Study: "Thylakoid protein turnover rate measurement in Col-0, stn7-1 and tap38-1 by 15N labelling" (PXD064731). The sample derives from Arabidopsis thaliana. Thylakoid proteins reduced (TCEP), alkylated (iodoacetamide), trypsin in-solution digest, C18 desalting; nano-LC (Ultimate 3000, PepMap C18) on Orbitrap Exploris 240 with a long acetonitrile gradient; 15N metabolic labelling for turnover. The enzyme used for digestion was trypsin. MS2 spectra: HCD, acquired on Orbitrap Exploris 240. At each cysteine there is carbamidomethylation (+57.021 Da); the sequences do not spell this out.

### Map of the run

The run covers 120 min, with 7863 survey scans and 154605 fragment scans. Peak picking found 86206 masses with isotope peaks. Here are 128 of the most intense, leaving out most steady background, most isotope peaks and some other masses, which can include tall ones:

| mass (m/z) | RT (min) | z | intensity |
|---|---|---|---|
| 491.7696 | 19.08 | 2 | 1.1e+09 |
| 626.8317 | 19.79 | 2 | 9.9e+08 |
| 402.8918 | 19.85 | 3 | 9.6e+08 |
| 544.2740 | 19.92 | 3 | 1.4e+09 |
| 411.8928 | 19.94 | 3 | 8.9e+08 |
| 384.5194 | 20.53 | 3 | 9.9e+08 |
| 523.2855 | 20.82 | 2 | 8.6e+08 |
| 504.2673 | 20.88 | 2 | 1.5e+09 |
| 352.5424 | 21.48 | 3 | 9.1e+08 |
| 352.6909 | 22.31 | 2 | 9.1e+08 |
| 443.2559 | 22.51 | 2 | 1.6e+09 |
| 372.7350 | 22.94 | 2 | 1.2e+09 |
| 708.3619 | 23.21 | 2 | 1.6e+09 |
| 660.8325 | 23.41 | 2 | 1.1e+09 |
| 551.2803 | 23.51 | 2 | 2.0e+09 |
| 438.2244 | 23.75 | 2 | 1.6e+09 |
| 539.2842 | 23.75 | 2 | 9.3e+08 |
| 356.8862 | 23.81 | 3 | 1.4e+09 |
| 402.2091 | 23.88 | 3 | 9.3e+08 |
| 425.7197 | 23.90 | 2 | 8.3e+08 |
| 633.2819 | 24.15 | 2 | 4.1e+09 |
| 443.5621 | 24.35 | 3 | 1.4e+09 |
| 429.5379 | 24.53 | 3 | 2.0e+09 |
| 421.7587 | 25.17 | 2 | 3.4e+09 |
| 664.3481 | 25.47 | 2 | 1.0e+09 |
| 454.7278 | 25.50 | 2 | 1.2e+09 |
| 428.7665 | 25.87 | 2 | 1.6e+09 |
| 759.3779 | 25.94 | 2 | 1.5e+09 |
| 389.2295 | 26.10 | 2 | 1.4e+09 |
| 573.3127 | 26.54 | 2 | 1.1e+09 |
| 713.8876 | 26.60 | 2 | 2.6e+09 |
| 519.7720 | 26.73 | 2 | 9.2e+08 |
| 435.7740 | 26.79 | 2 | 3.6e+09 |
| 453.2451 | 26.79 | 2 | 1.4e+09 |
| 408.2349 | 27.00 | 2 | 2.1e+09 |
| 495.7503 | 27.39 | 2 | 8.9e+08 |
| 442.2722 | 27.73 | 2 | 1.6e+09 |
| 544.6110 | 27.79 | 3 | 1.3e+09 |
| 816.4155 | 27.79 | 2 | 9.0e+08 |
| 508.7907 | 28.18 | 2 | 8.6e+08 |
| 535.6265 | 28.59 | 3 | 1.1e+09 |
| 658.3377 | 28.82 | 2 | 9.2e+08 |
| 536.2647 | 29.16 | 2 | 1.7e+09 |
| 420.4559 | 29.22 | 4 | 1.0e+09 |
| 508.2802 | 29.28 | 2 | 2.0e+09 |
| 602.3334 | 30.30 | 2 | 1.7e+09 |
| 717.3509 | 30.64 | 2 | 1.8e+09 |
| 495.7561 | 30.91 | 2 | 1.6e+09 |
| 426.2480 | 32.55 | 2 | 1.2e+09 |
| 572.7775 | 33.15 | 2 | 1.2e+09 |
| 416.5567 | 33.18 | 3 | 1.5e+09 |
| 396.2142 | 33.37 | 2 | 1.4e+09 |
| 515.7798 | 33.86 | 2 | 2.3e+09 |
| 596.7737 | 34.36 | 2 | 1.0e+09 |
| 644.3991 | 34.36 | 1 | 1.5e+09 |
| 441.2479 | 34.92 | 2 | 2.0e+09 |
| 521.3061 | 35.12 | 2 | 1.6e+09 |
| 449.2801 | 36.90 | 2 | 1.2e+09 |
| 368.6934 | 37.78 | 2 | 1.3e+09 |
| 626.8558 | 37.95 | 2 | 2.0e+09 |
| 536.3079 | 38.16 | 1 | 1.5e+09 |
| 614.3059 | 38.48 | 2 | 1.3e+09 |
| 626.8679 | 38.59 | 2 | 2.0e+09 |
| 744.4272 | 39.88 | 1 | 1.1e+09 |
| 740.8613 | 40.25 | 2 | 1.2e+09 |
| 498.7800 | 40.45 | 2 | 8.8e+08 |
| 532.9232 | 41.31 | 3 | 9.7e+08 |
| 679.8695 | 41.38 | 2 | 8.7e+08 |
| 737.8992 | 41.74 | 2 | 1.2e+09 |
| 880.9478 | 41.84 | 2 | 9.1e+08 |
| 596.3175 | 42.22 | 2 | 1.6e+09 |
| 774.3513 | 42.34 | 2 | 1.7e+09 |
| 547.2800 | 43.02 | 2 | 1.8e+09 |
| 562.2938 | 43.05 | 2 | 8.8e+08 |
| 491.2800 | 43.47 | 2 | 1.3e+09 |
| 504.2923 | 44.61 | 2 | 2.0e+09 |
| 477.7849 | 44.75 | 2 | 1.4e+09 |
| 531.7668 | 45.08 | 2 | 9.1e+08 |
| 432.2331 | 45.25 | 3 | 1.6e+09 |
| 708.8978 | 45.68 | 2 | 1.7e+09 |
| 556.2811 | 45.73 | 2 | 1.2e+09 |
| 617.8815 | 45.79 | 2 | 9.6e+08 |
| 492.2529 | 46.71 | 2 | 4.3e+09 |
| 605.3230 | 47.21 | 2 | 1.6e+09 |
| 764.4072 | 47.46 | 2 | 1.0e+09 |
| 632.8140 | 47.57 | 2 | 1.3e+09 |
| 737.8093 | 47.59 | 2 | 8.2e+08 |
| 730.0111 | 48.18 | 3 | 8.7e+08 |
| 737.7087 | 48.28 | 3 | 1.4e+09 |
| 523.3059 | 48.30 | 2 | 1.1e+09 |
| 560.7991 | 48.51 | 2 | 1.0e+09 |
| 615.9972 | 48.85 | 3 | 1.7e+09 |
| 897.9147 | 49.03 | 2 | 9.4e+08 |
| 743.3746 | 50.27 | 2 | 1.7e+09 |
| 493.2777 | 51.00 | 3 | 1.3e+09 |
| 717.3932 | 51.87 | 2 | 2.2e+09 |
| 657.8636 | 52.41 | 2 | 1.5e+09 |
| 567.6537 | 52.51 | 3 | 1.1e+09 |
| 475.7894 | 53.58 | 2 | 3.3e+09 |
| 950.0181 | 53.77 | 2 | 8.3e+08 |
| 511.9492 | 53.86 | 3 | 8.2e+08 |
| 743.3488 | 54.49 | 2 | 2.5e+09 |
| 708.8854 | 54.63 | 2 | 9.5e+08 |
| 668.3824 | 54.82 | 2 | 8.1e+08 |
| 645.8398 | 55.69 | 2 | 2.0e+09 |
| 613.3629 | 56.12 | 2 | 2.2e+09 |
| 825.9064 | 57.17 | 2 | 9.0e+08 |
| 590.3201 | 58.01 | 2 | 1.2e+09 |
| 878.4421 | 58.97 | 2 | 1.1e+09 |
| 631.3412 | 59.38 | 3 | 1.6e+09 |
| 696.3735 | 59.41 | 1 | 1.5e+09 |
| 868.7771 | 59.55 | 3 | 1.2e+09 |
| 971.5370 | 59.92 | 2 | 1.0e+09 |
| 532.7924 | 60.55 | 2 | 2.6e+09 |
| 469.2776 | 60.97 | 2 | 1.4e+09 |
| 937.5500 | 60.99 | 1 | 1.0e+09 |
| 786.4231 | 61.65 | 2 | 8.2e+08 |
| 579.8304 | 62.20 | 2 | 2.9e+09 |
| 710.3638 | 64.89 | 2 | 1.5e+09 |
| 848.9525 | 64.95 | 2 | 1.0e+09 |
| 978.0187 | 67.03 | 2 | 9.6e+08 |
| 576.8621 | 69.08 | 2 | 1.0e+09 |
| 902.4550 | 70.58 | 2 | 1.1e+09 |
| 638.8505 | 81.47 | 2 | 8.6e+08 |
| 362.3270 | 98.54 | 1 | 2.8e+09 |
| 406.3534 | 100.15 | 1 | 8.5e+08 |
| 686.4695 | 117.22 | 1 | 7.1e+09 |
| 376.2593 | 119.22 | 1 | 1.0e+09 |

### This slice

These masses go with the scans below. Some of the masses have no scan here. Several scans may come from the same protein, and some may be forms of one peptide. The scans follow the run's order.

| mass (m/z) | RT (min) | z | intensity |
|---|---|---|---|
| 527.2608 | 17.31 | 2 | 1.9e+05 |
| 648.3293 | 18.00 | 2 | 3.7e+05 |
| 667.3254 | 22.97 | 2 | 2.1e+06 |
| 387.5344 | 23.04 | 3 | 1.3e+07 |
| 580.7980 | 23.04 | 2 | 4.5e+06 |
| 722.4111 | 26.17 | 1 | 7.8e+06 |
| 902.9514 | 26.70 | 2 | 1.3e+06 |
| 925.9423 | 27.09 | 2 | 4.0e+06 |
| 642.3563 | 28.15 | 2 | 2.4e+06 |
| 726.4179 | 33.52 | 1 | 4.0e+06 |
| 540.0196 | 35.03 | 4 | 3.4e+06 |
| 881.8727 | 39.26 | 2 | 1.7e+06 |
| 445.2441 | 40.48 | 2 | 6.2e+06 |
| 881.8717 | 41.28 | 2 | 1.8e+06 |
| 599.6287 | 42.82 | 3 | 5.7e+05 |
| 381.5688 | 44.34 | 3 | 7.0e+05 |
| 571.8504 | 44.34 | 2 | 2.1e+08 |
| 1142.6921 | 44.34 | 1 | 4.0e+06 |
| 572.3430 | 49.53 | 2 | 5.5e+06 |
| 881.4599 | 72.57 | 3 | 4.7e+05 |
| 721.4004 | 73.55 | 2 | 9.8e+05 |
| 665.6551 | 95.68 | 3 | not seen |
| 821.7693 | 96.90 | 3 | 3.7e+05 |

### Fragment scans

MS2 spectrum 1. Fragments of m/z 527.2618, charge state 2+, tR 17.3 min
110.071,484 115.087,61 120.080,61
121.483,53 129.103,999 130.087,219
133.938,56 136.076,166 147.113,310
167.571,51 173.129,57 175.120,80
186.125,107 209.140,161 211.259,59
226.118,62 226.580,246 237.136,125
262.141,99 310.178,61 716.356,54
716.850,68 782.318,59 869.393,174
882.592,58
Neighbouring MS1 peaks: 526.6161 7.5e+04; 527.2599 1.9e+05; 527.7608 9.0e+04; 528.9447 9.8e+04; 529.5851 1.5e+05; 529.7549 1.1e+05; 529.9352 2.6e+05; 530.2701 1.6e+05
Candidates, best first: unknown

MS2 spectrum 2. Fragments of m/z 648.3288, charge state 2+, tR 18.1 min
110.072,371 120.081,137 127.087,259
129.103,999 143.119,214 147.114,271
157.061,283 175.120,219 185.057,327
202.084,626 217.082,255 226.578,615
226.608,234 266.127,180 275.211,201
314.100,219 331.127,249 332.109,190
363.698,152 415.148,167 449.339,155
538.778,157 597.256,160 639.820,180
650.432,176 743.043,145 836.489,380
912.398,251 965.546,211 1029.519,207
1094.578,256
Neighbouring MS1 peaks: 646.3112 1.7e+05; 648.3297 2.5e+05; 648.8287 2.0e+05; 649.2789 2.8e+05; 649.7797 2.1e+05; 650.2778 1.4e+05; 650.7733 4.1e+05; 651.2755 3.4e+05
Candidates, best first:
#1 SNEEGEYVLKK (0.99)
Identified fragments:
y1: 147.11
y2: 275.21
y5: 650.43
y7: 836.49
y8: 965.55
y9: 1094.58
b2: 202.08
b3: 331.13
y1-H2O: 129.10
y9-H2O++: 538.78
b2-NH3: 185.06
b3-NH3: 314.10
parent-NH3++: 639.82

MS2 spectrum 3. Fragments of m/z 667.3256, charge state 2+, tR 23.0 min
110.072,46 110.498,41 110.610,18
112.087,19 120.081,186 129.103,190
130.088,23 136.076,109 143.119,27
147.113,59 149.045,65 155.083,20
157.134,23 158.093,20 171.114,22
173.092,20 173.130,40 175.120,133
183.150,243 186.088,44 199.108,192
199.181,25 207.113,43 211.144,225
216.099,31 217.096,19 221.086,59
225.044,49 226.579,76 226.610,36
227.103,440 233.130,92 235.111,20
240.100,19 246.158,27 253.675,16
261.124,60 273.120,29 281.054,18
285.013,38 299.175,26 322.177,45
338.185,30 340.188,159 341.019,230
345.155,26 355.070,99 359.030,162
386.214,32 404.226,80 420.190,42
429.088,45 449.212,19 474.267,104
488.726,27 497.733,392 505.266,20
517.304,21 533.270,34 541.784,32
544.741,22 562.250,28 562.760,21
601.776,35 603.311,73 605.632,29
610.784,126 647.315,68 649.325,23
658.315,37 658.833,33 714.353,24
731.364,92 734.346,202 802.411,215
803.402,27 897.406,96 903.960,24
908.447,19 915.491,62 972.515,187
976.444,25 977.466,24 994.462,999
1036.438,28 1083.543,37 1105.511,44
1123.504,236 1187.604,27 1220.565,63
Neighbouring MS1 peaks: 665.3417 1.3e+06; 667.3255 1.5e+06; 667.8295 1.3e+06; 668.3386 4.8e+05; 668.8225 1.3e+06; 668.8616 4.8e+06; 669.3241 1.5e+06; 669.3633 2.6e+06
Candidates, best first:
#1 LPEPYSNESAAR (0.99)
Identified fragments:
y1: 175.12
y2: 246.16
y4: 404.23
y5: 533.27
y6: 647.32
y7: 734.35
y8: 897.41
y8++: 449.21
y9: 994.46
y9++: 497.73
y10: 1123.50
y10++: 562.25
y11: 1220.57
y11++: 610.78
b2: 211.14
b3: 340.19
y1-NH3: 158.09
y4-H2O: 386.21
y9-H2O: 976.44
y9-H2O++: 488.73
y11-H2O++: 601.78
b3-H2O: 322.18
a2: 183.15
parent-H2O++: 658.32
int. PE-CO: 199.11
int. PE: 227.10
int. PY-CO: 233.13
int. PY: 261.12
Imm-R-NH3: 112.09
Imm-Y: 136.08

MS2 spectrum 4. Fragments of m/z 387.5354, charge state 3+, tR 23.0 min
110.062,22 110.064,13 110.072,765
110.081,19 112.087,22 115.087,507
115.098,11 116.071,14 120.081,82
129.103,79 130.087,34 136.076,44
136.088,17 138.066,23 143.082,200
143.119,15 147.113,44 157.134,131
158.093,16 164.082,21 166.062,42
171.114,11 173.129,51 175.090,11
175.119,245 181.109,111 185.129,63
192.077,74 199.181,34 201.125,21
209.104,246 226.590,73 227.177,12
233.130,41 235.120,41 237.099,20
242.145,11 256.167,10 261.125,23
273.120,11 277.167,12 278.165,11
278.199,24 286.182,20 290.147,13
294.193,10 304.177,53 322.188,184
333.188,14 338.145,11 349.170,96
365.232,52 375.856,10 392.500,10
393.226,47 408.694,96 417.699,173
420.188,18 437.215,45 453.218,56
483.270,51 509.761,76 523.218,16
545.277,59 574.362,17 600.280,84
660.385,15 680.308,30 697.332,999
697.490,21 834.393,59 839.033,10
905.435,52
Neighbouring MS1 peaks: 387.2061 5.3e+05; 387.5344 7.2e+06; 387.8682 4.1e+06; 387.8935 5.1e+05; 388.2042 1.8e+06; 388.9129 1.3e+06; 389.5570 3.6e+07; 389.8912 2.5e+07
Candidates, best first:
#1 AALAHPYFDR (0.99)
Identified fragments:
y1: 175.12
y2: 290.15
y3: 437.22
y4: 600.28
y5: 697.33
y5++: 349.17
y6: 834.39
y6++: 417.70
y7: 905.44
y7++: 453.22
y8++: 509.76
y9++: 545.28
b2: 143.08
b3: 256.17
y1-NH3: 158.09
y2-NH3: 273.12
y3-NH3: 420.19
y5-NH3: 680.31
y6-H2O++: 408.69
a2: 115.09
int. AL-CO: 157.13
int. AH-CO: 181.11
int. AL: 185.13
int. AH: 209.10
int. PY-CO: 233.13
int. HP: 235.12
int. PY: 261.13
int. LAH: 322.19
int. ALAH: 393.23
int. PYFD: 523.22
Imm-H: 110.07
Imm-R-NH3: 112.09
Imm-F: 120.08
Imm-Y: 136.08

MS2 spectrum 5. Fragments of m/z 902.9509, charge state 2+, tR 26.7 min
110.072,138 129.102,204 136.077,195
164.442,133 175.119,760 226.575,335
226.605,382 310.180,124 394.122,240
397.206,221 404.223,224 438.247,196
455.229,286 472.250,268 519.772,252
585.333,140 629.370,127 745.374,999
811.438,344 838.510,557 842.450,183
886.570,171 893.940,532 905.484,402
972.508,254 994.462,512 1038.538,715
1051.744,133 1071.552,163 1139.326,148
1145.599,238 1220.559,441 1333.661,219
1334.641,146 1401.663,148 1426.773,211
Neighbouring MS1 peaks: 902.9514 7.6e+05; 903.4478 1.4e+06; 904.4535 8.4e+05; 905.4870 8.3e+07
Compared with scan 3, the neutral mass is about 471.25 Da heavier. The peaks in common include scan 3's y1, y4, y9 and y11. Moved by the same mass: that scan's b3 to 811.44 (b7 here).
Candidates, best first:
#1 LSDRLPEPYSNESAAR (0.90)
Identified fragments:
y1: 175.12
y4: 404.22
y9: 994.46
y11: 1220.56
y12: 1333.66
y13++: 745.37
b4: 472.25
b5: 585.33
b7: 811.44
b9: 1071.55
b12: 1401.66
b4-NH3: 455.23
parent-H2O++: 893.94
Imm-Y: 136.08

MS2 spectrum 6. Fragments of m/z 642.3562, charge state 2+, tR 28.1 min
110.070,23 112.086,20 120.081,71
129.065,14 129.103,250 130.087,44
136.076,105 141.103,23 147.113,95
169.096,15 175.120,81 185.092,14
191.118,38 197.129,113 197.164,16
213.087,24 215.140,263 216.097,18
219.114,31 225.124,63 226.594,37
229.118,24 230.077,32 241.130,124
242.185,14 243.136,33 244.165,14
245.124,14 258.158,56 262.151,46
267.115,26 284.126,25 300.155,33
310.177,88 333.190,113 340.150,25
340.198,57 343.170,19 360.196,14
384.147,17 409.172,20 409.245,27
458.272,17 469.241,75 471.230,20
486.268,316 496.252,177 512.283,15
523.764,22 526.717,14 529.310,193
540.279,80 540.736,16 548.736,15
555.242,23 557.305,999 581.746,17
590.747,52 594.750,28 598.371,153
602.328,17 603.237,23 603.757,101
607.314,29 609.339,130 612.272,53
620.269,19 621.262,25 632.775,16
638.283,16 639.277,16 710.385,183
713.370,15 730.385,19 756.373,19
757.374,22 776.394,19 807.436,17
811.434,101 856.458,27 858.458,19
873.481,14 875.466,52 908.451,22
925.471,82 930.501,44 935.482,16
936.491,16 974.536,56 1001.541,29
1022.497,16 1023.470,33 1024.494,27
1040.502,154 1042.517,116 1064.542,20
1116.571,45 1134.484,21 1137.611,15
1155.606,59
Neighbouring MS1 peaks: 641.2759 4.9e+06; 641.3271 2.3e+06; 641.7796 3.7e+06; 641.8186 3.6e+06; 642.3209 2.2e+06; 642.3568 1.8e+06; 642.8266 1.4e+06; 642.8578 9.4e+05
Candidates, best first: no confident match
A peptide near this m/z would explain some peaks: ELDNTTLYASR (2+, m/z 641.82): y1 175.12, b2 243.14, y2 262.15, y3 333.19, y4 496.25, y5 609.34, y6 710.39, y7 811.43, y8 925.47, y9 1040.50

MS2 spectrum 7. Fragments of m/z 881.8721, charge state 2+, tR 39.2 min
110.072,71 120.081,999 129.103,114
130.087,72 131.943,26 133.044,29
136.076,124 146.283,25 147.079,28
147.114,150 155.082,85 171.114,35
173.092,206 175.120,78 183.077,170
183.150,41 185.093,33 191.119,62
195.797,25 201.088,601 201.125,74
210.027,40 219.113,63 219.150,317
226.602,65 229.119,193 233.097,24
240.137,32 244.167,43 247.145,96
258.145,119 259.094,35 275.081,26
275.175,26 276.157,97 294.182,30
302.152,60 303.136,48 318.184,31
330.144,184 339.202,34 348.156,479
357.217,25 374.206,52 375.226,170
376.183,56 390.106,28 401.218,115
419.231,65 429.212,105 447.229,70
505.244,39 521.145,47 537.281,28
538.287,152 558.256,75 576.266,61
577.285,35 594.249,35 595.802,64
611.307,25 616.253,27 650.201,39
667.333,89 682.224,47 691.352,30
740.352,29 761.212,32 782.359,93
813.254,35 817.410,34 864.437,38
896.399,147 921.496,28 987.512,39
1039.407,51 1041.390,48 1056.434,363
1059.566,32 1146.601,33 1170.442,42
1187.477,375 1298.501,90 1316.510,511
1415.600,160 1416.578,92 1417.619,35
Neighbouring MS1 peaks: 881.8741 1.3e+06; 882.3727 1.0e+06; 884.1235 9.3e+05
Candidates, best first:
#1 EAFVEMCNDEYVQ[+0.9840]K (0.99)
Identified fragments:
y1: 147.11
y2: 276.16
y3: 375.23
y4: 538.29
y5: 667.33
y6: 782.36
y7: 896.40
y8: 1056.43
y9: 1187.48
y10: 1316.51
y11: 1415.60
b2: 201.09
b3: 348.16
b4: 447.23
b5: 576.27
y1-H2O: 129.10
y1-NH3: 130.09
y2-H2O: 258.15
y3-H2O: 357.22
y8-NH3: 1039.41
y9-NH3: 1170.44
y10-H2O: 1298.50
b2-H2O: 183.08
b3-H2O: 330.14
b4-H2O: 429.21
b5-H2O: 558.26
a2: 173.09
a4: 419.23
int. AF-CO: 191.12
int. VE-CO: 201.13
int. AF: 219.11
int. FV-CO: 219.15
int. VE: 229.12
int. FV: 247.15
int. CN: 275.08
int. AFV: 318.18
int. CND: 390.11
Imm-F: 120.08
Imm-C(cam): 133.04
Imm-Y: 136.08

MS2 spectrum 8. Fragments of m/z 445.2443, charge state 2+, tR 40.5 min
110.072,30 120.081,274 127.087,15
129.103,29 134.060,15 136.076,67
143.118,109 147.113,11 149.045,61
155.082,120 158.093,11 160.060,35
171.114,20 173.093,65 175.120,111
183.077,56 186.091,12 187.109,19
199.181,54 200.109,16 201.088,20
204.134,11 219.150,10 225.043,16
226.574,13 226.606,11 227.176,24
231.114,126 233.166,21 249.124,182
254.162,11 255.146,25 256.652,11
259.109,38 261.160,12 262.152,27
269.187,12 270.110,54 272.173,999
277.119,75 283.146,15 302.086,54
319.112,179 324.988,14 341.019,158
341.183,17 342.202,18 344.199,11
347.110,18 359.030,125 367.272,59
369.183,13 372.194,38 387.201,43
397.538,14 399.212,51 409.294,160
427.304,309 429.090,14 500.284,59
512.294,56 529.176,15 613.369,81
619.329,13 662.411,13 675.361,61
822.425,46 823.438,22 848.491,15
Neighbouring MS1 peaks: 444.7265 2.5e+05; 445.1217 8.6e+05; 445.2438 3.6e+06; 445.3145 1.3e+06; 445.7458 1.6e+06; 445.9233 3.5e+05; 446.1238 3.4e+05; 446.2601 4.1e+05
Candidates, best first:
#1 EFLLDPR (0.99)
Identified fragments:
y1: 175.12
y2: 272.17
y3: 387.20
y4: 500.28
y5: 613.37
b2: 277.12
y1-NH3: 158.09
y2-H2O: 254.16
y2-NH3: 255.15
b2-H2O: 259.11
b3-H2O: 372.19
a2: 249.12
int. LL-CO: 199.18
int. LL: 227.18
int. FL-CO: 233.17
int. FL: 261.16
int. LLD: 342.20
Imm-F: 120.08

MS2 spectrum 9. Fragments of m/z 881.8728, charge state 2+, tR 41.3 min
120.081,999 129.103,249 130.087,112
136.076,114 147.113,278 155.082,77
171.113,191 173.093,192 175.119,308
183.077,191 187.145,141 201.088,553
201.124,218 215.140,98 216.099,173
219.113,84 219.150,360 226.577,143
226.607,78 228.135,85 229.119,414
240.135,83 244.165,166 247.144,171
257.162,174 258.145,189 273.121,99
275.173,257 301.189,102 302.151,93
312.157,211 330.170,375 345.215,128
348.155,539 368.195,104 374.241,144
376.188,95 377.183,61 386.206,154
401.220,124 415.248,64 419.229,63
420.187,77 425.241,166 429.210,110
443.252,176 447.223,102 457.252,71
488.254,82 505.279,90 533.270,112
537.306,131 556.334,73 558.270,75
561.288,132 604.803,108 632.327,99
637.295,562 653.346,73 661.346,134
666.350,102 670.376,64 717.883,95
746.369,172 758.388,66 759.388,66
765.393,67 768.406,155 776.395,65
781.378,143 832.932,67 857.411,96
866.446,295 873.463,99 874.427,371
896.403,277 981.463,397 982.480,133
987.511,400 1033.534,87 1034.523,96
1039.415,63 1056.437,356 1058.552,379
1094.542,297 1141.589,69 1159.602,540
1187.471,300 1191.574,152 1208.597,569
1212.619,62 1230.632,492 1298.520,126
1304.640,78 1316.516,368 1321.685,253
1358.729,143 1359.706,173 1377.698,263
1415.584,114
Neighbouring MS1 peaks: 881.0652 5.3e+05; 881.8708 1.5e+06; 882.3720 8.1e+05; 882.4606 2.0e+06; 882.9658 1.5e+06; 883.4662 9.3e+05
Same precursor as scan 7, but 2 min later. A modification may sit on another residue here, which would move the fragments between the two sites. Shared peaks include that scan's b3, b4, y1, y7, y8, y9, y10 and y11.
Candidates, best first:
#1 EAFVEMCN[+0.9840]DEYVQK (0.99)
Identified fragments:
y1: 147.11
y2: 275.17
y3: 374.24
y4: 537.31
y5: 666.35
y6: 781.38
y7: 896.40
y8: 1056.44
y9: 1187.47
y10: 1316.52
y11: 1415.58
b2: 201.09
b3: 348.16
b4: 447.22
y1-H2O: 129.10
y1-NH3: 130.09
y2-H2O: 257.16
y2-NH3: 258.15
y8-NH3: 1039.42
y10-H2O: 1298.52
b2-H2O: 183.08
b4-H2O: 429.21
a2: 173.09
a4: 419.23
int. FVE: 376.19
Imm-F: 120.08
Imm-Y: 136.08

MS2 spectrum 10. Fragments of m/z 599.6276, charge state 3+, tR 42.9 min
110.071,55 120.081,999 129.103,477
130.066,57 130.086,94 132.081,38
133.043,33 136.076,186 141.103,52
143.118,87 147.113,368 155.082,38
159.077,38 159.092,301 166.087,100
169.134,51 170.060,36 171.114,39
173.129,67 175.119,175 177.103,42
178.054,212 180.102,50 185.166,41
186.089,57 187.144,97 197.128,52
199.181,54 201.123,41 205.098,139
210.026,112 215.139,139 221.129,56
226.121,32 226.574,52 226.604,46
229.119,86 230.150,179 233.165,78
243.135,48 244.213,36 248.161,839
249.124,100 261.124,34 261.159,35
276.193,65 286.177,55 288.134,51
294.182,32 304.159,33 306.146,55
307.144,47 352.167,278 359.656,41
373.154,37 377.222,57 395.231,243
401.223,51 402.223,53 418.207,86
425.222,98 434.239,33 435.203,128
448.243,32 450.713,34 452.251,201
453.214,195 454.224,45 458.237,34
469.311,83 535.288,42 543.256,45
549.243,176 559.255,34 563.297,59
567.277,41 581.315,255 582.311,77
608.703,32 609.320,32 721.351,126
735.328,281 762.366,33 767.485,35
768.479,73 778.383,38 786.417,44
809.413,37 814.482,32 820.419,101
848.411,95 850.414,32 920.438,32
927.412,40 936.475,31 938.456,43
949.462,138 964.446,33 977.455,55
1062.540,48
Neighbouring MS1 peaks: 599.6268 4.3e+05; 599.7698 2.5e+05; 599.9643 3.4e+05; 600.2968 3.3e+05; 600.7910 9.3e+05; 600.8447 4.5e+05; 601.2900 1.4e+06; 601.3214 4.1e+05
Candidates, best first:
#1 KATEYGAVEIWMNER (0.99)
Identified fragments:
y1: 175.12
y2: 304.16
y3: 418.21
y4: 549.24
y5: 735.33
y6: 848.41
y7: 977.46
b7: 721.35
b8: 820.42
b9: 949.46
b10: 1062.54
y5-NH3++: 359.66
Imm-Y: 136.08
Imm-W: 159.09

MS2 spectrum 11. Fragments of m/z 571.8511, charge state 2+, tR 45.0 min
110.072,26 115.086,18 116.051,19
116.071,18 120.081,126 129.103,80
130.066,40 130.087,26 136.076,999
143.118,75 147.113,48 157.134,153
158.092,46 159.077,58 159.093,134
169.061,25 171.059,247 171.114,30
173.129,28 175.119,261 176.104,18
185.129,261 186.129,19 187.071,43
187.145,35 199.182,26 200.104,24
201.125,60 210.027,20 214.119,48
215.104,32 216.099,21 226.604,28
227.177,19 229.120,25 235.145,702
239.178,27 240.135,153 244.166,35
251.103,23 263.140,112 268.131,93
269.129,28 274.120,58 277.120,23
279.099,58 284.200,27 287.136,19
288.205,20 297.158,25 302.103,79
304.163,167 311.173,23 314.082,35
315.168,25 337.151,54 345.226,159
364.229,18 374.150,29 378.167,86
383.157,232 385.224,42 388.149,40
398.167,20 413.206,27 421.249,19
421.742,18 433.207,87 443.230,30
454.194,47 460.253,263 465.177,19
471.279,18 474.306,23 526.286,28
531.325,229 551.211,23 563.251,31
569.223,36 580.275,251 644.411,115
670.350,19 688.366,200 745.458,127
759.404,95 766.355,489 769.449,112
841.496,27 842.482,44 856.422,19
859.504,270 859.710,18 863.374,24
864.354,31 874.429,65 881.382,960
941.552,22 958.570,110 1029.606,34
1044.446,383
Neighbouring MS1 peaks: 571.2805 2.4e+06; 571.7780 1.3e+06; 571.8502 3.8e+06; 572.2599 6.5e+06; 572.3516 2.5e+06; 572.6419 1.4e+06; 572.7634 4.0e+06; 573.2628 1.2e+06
Candidates, best first:
#1 LAVNTIGSLVR (0.99)
Identified fragments:
y1: 175.12
y4: 474.31
y5: 531.33
y6: 644.41
y7: 745.46
y8: 859.50
y9: 958.57
y10: 1029.61
b2: 185.13
b3: 284.20
y1-NH3: 158.09
y7-H2O++: 364.23
y8-H2O: 841.50
y8-NH3: 842.48
y8-H2O++: 421.25
y8-NH3++: 421.74
y9-NH3: 941.55
y9-NH3++: 471.28
a2: 157.13
Likely also present: VYDWFEER (2+, m/z 572.26): b2 263.14, y2 304.16, b3 378.17, y3 433.21, y4 580.28, y5 766.36, y6 881.38, y7 1044.45

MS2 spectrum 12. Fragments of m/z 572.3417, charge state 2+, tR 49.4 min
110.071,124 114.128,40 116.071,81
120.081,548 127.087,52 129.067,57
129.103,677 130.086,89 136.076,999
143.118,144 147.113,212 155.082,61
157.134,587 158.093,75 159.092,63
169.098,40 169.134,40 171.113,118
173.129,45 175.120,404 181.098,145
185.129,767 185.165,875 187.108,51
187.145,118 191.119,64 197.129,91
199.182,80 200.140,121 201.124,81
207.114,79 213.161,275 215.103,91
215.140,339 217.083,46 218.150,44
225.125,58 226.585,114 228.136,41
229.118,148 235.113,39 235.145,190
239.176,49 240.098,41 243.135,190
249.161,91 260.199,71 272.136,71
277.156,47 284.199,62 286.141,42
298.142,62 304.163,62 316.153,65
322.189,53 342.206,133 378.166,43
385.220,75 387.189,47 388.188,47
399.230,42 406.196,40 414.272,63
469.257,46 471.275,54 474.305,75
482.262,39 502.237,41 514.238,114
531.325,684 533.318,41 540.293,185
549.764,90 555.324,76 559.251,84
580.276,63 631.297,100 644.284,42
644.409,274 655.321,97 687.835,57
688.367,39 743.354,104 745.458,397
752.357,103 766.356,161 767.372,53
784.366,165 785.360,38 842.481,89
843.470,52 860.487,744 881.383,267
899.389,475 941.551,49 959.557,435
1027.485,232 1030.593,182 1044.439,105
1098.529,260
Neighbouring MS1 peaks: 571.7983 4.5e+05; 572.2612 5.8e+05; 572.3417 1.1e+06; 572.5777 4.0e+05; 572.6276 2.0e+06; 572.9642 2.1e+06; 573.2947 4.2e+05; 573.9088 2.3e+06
Against scan 11, the neutral mass is about 0.98 Da heavier. Shared peaks include scan 11's b2, b3, y1, y4, y5, y6 and y7. Moved by the same mass: that scan's y8 to 860.49, y9 to 959.56, y10 to 1030.59.
Candidates, best first:
#1 LAVN[+0.9840]TIGSLVR (0.99)
Identified fragments:
y1: 175.12
y4: 474.31
y5: 531.33
y6: 644.41
y7: 745.46
y8: 860.49
y9: 959.56
y10: 1030.59
b2: 185.13
b3: 284.20
b4: 399.23
y1-NH3: 158.09
y8-H2O: 842.48
y8-NH3: 843.47
y9-H2O: 941.55
y9-H2O++: 471.28
b5-H2O: 482.26
a2: 157.13
int. AVN[+0.9840]: 286.14
int. VN[+0.9840]T-H2O: 298.14
int. VN[+0.9840]T: 316.15
int. AVN[+0.9840]T: 387.19

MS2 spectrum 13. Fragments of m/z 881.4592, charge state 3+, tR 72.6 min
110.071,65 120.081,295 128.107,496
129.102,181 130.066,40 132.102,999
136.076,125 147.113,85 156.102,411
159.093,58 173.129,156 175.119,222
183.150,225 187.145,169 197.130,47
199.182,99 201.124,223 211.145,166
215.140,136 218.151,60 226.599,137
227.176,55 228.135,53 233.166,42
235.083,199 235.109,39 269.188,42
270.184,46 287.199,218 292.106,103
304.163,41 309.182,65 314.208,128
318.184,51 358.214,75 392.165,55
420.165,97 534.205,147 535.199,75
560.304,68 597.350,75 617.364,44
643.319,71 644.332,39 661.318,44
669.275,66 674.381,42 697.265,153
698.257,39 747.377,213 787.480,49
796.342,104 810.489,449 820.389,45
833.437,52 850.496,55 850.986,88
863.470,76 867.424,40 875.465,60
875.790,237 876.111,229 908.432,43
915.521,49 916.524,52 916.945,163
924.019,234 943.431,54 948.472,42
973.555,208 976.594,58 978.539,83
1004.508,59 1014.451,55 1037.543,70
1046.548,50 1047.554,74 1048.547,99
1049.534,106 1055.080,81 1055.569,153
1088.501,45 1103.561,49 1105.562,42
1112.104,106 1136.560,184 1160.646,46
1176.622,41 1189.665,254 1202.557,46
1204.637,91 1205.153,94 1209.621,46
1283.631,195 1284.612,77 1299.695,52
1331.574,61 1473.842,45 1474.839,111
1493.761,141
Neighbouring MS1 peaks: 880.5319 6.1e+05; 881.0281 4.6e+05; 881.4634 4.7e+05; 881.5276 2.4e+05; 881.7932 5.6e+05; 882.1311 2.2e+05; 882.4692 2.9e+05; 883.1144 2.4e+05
Candidates, best first:
#1 HN[-17.0265]GQNYVFALLTGYRDPPAGISIR (0.40)
#2 anything else (0.60)
Identified fragments:
y1: 175.12
y8: 810.49
y16++: 850.50
y17++: 924.02
y18++: 973.56
y19++: 1055.08
y20++: 1112.10
y22++: 1204.64
b2: 235.08
b3: 292.11
b4: 420.17
b5: 534.21
b6: 697.27
b7: 796.34
b9: 1014.45
b16++: 916.95
y3-NH3: 358.21
b16-NH3++: 908.43
a6: 669.28
parent-H2O+++: 875.47
parent-NH3+++: 875.79
int. ISI: 314.21
int. VFA: 318.18
Imm-H: 110.07
Imm-F: 120.08
Imm-Y: 136.08

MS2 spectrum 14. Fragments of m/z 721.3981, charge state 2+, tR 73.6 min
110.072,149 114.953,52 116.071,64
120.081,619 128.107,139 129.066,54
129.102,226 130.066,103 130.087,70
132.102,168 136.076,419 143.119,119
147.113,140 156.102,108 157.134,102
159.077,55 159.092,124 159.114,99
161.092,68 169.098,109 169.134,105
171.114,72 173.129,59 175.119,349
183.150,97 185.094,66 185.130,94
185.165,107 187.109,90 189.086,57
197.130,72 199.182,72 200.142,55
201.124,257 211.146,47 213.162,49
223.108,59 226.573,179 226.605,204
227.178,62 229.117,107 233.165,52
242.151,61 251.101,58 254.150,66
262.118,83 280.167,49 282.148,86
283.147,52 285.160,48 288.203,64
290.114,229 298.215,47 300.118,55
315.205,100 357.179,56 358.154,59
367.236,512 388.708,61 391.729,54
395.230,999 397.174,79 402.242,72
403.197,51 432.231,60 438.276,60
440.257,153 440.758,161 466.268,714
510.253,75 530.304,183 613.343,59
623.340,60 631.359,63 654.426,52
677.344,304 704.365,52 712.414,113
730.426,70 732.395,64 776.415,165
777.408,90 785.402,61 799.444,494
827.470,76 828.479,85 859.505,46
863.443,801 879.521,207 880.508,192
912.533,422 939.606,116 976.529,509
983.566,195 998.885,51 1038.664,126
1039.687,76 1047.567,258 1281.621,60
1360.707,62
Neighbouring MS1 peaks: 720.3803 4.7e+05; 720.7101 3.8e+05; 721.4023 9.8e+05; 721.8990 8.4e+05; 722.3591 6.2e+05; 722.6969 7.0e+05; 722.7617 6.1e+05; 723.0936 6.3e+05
Candidates, best first:
#1 [-17.0265]-QGLLALSVM[+15.9949]QNLR (0.99)
Identified fragments:
y1: 175.12
y2: 288.20
y3: 402.24
y4: 530.30
y5: 677.34
y6: 776.42
y6++: 388.71
y7: 863.44
y7++: 432.23
y8: 976.53
y9: 1047.57
b3: 282.15
b4: 395.23
b5: 466.27
y5-CH4SO: 613.34
y6-CH4SO: 712.41
y7-CH4SO: 799.44
y8-CH4SO: 912.53
y9-CH4SO: 983.57
a3: 254.15
a4: 367.24
int. LLA: 298.22

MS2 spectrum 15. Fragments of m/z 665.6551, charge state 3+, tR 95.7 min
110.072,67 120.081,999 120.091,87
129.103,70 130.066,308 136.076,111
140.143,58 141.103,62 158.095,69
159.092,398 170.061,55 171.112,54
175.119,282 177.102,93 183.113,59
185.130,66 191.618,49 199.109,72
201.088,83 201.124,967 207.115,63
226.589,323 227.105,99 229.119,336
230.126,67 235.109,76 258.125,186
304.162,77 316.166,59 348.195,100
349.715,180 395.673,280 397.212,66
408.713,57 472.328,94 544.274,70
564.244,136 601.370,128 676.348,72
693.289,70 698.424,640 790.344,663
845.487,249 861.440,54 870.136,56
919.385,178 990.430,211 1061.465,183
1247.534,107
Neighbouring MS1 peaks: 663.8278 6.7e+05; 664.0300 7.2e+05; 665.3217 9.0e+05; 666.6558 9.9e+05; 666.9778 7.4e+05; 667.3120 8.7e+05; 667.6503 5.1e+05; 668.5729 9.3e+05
Candidates, best first:
#1 DVVSFLSWAAEPEMEER (0.90)
Identified fragments:
y1: 175.12
y2: 304.16
y4: 564.24
y5: 693.29
y6: 790.34
y6++: 395.67
y7: 919.39
y8: 990.43
y9: 1061.47
y10: 1247.53
y1-NH3: 158.10
int. LS-H2O: 183.11
int. EP-CO: 199.11
int. AE: 201.09
int. LS: 201.12
int. SF-CO: 207.12
int. EP: 227.11
int. SF: 235.11
int. WA: 258.13
int. SFL: 348.20
Imm-F: 120.08
Imm-W: 159.09

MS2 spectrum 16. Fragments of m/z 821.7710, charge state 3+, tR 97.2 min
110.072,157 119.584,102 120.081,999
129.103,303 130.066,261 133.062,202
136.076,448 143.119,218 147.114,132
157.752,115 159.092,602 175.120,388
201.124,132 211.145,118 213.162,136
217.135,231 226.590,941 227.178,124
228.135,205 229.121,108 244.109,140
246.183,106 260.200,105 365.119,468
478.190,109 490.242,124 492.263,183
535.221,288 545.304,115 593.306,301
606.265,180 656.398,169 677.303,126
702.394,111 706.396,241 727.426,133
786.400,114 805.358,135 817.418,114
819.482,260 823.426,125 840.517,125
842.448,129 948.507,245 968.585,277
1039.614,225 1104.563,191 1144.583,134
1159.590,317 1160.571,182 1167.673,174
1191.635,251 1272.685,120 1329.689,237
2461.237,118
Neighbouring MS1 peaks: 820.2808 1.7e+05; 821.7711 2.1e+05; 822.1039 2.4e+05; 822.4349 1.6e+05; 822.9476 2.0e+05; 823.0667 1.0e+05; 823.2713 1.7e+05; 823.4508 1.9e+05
Candidates, best first:
#1 RGFELVDLDGGIGWELLTSMVR (0.99)
Identified fragments:
y1: 175.12
y4: 492.26
y5: 593.31
y6: 706.40
y7: 819.48
y8: 948.51
y10: 1191.64
b4: 490.24
b6: 702.39
b7: 817.42
b11: 1159.59
b12: 1272.69
b13: 1329.69
int. GGI: 228.14
Imm-F: 120.08
Imm-W: 159.09

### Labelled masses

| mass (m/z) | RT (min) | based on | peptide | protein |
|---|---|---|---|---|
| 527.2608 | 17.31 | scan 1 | no label | - |
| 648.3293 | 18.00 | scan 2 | SNEEGEYVLKK | STN7 |
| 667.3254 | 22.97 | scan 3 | LPEPYSNESAAR | CYC1-2 |
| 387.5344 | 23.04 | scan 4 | AALAHPYFDR | STN7 |
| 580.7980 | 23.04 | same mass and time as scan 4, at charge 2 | AALAHPYFDR | STN7 |
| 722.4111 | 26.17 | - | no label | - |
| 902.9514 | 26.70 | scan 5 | LSDRLPEPYSNESAAR | CYC1-2 |
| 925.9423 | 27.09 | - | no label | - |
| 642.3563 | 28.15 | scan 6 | no label | - |
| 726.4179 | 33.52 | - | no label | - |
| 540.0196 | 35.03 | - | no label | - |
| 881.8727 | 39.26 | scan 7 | EAFVEMCNDEYVQ[+0.9840]K | CHLP |
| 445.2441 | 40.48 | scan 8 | EFLLDPR | STN7 |
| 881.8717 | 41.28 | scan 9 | EAFVEMCN[+0.9840]DEYVQK | CHLP |
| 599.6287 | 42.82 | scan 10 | KATEYGAVEIWMNER | STN7 |
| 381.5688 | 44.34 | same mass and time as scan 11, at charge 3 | LAVNTIGSLVR | CHLP |
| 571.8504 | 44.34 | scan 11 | LAVNTIGSLVR | CHLP |
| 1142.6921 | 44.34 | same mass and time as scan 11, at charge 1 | LAVNTIGSLVR | CHLP |
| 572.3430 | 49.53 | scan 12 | LAVN[+0.9840]TIGSLVR | CHLP |
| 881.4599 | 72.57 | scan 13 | HN[-17.0265]GQNYVFALLTGYRDPPAGISIR (only a guess) | CYC1-2, if the peptide is right |
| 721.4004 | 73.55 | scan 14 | [-17.0265]-QGLLALSVM[+15.9949]QNLR | STN7 |
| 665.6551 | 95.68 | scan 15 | DVVSFLSWAAEPEMEER | CYC1-2 |
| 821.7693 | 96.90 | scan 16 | RGFELVDLDGGIGWELLTSMVR | STN7 |

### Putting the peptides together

- Scans 2, 4, 8, 10, 14 and 16: 6 peptides of Serine/threonine-protein kinase STN7, chloroplastic (STN7, Q9S713). These scans cover residues 158-182, 315-321, 413-434 and 445-467 of its 562 residues.
- Scans 3, 5 and 15: 3 peptides of Cytochrome c1 2, heme protein, mitochondrial (CYC1-2, Q9FKS5). These scans cover residues 153-168 and 251-267 of its 307 residues. Scan 13 may belong here too.
- Scans 7, 9, 11 and 12: 2 peptides of Geranylgeranyl diphosphate reductase, chloroplastic (CHLP, Q9CA67). These scans cover residues 409-422 and 444-454 of its 467 residues.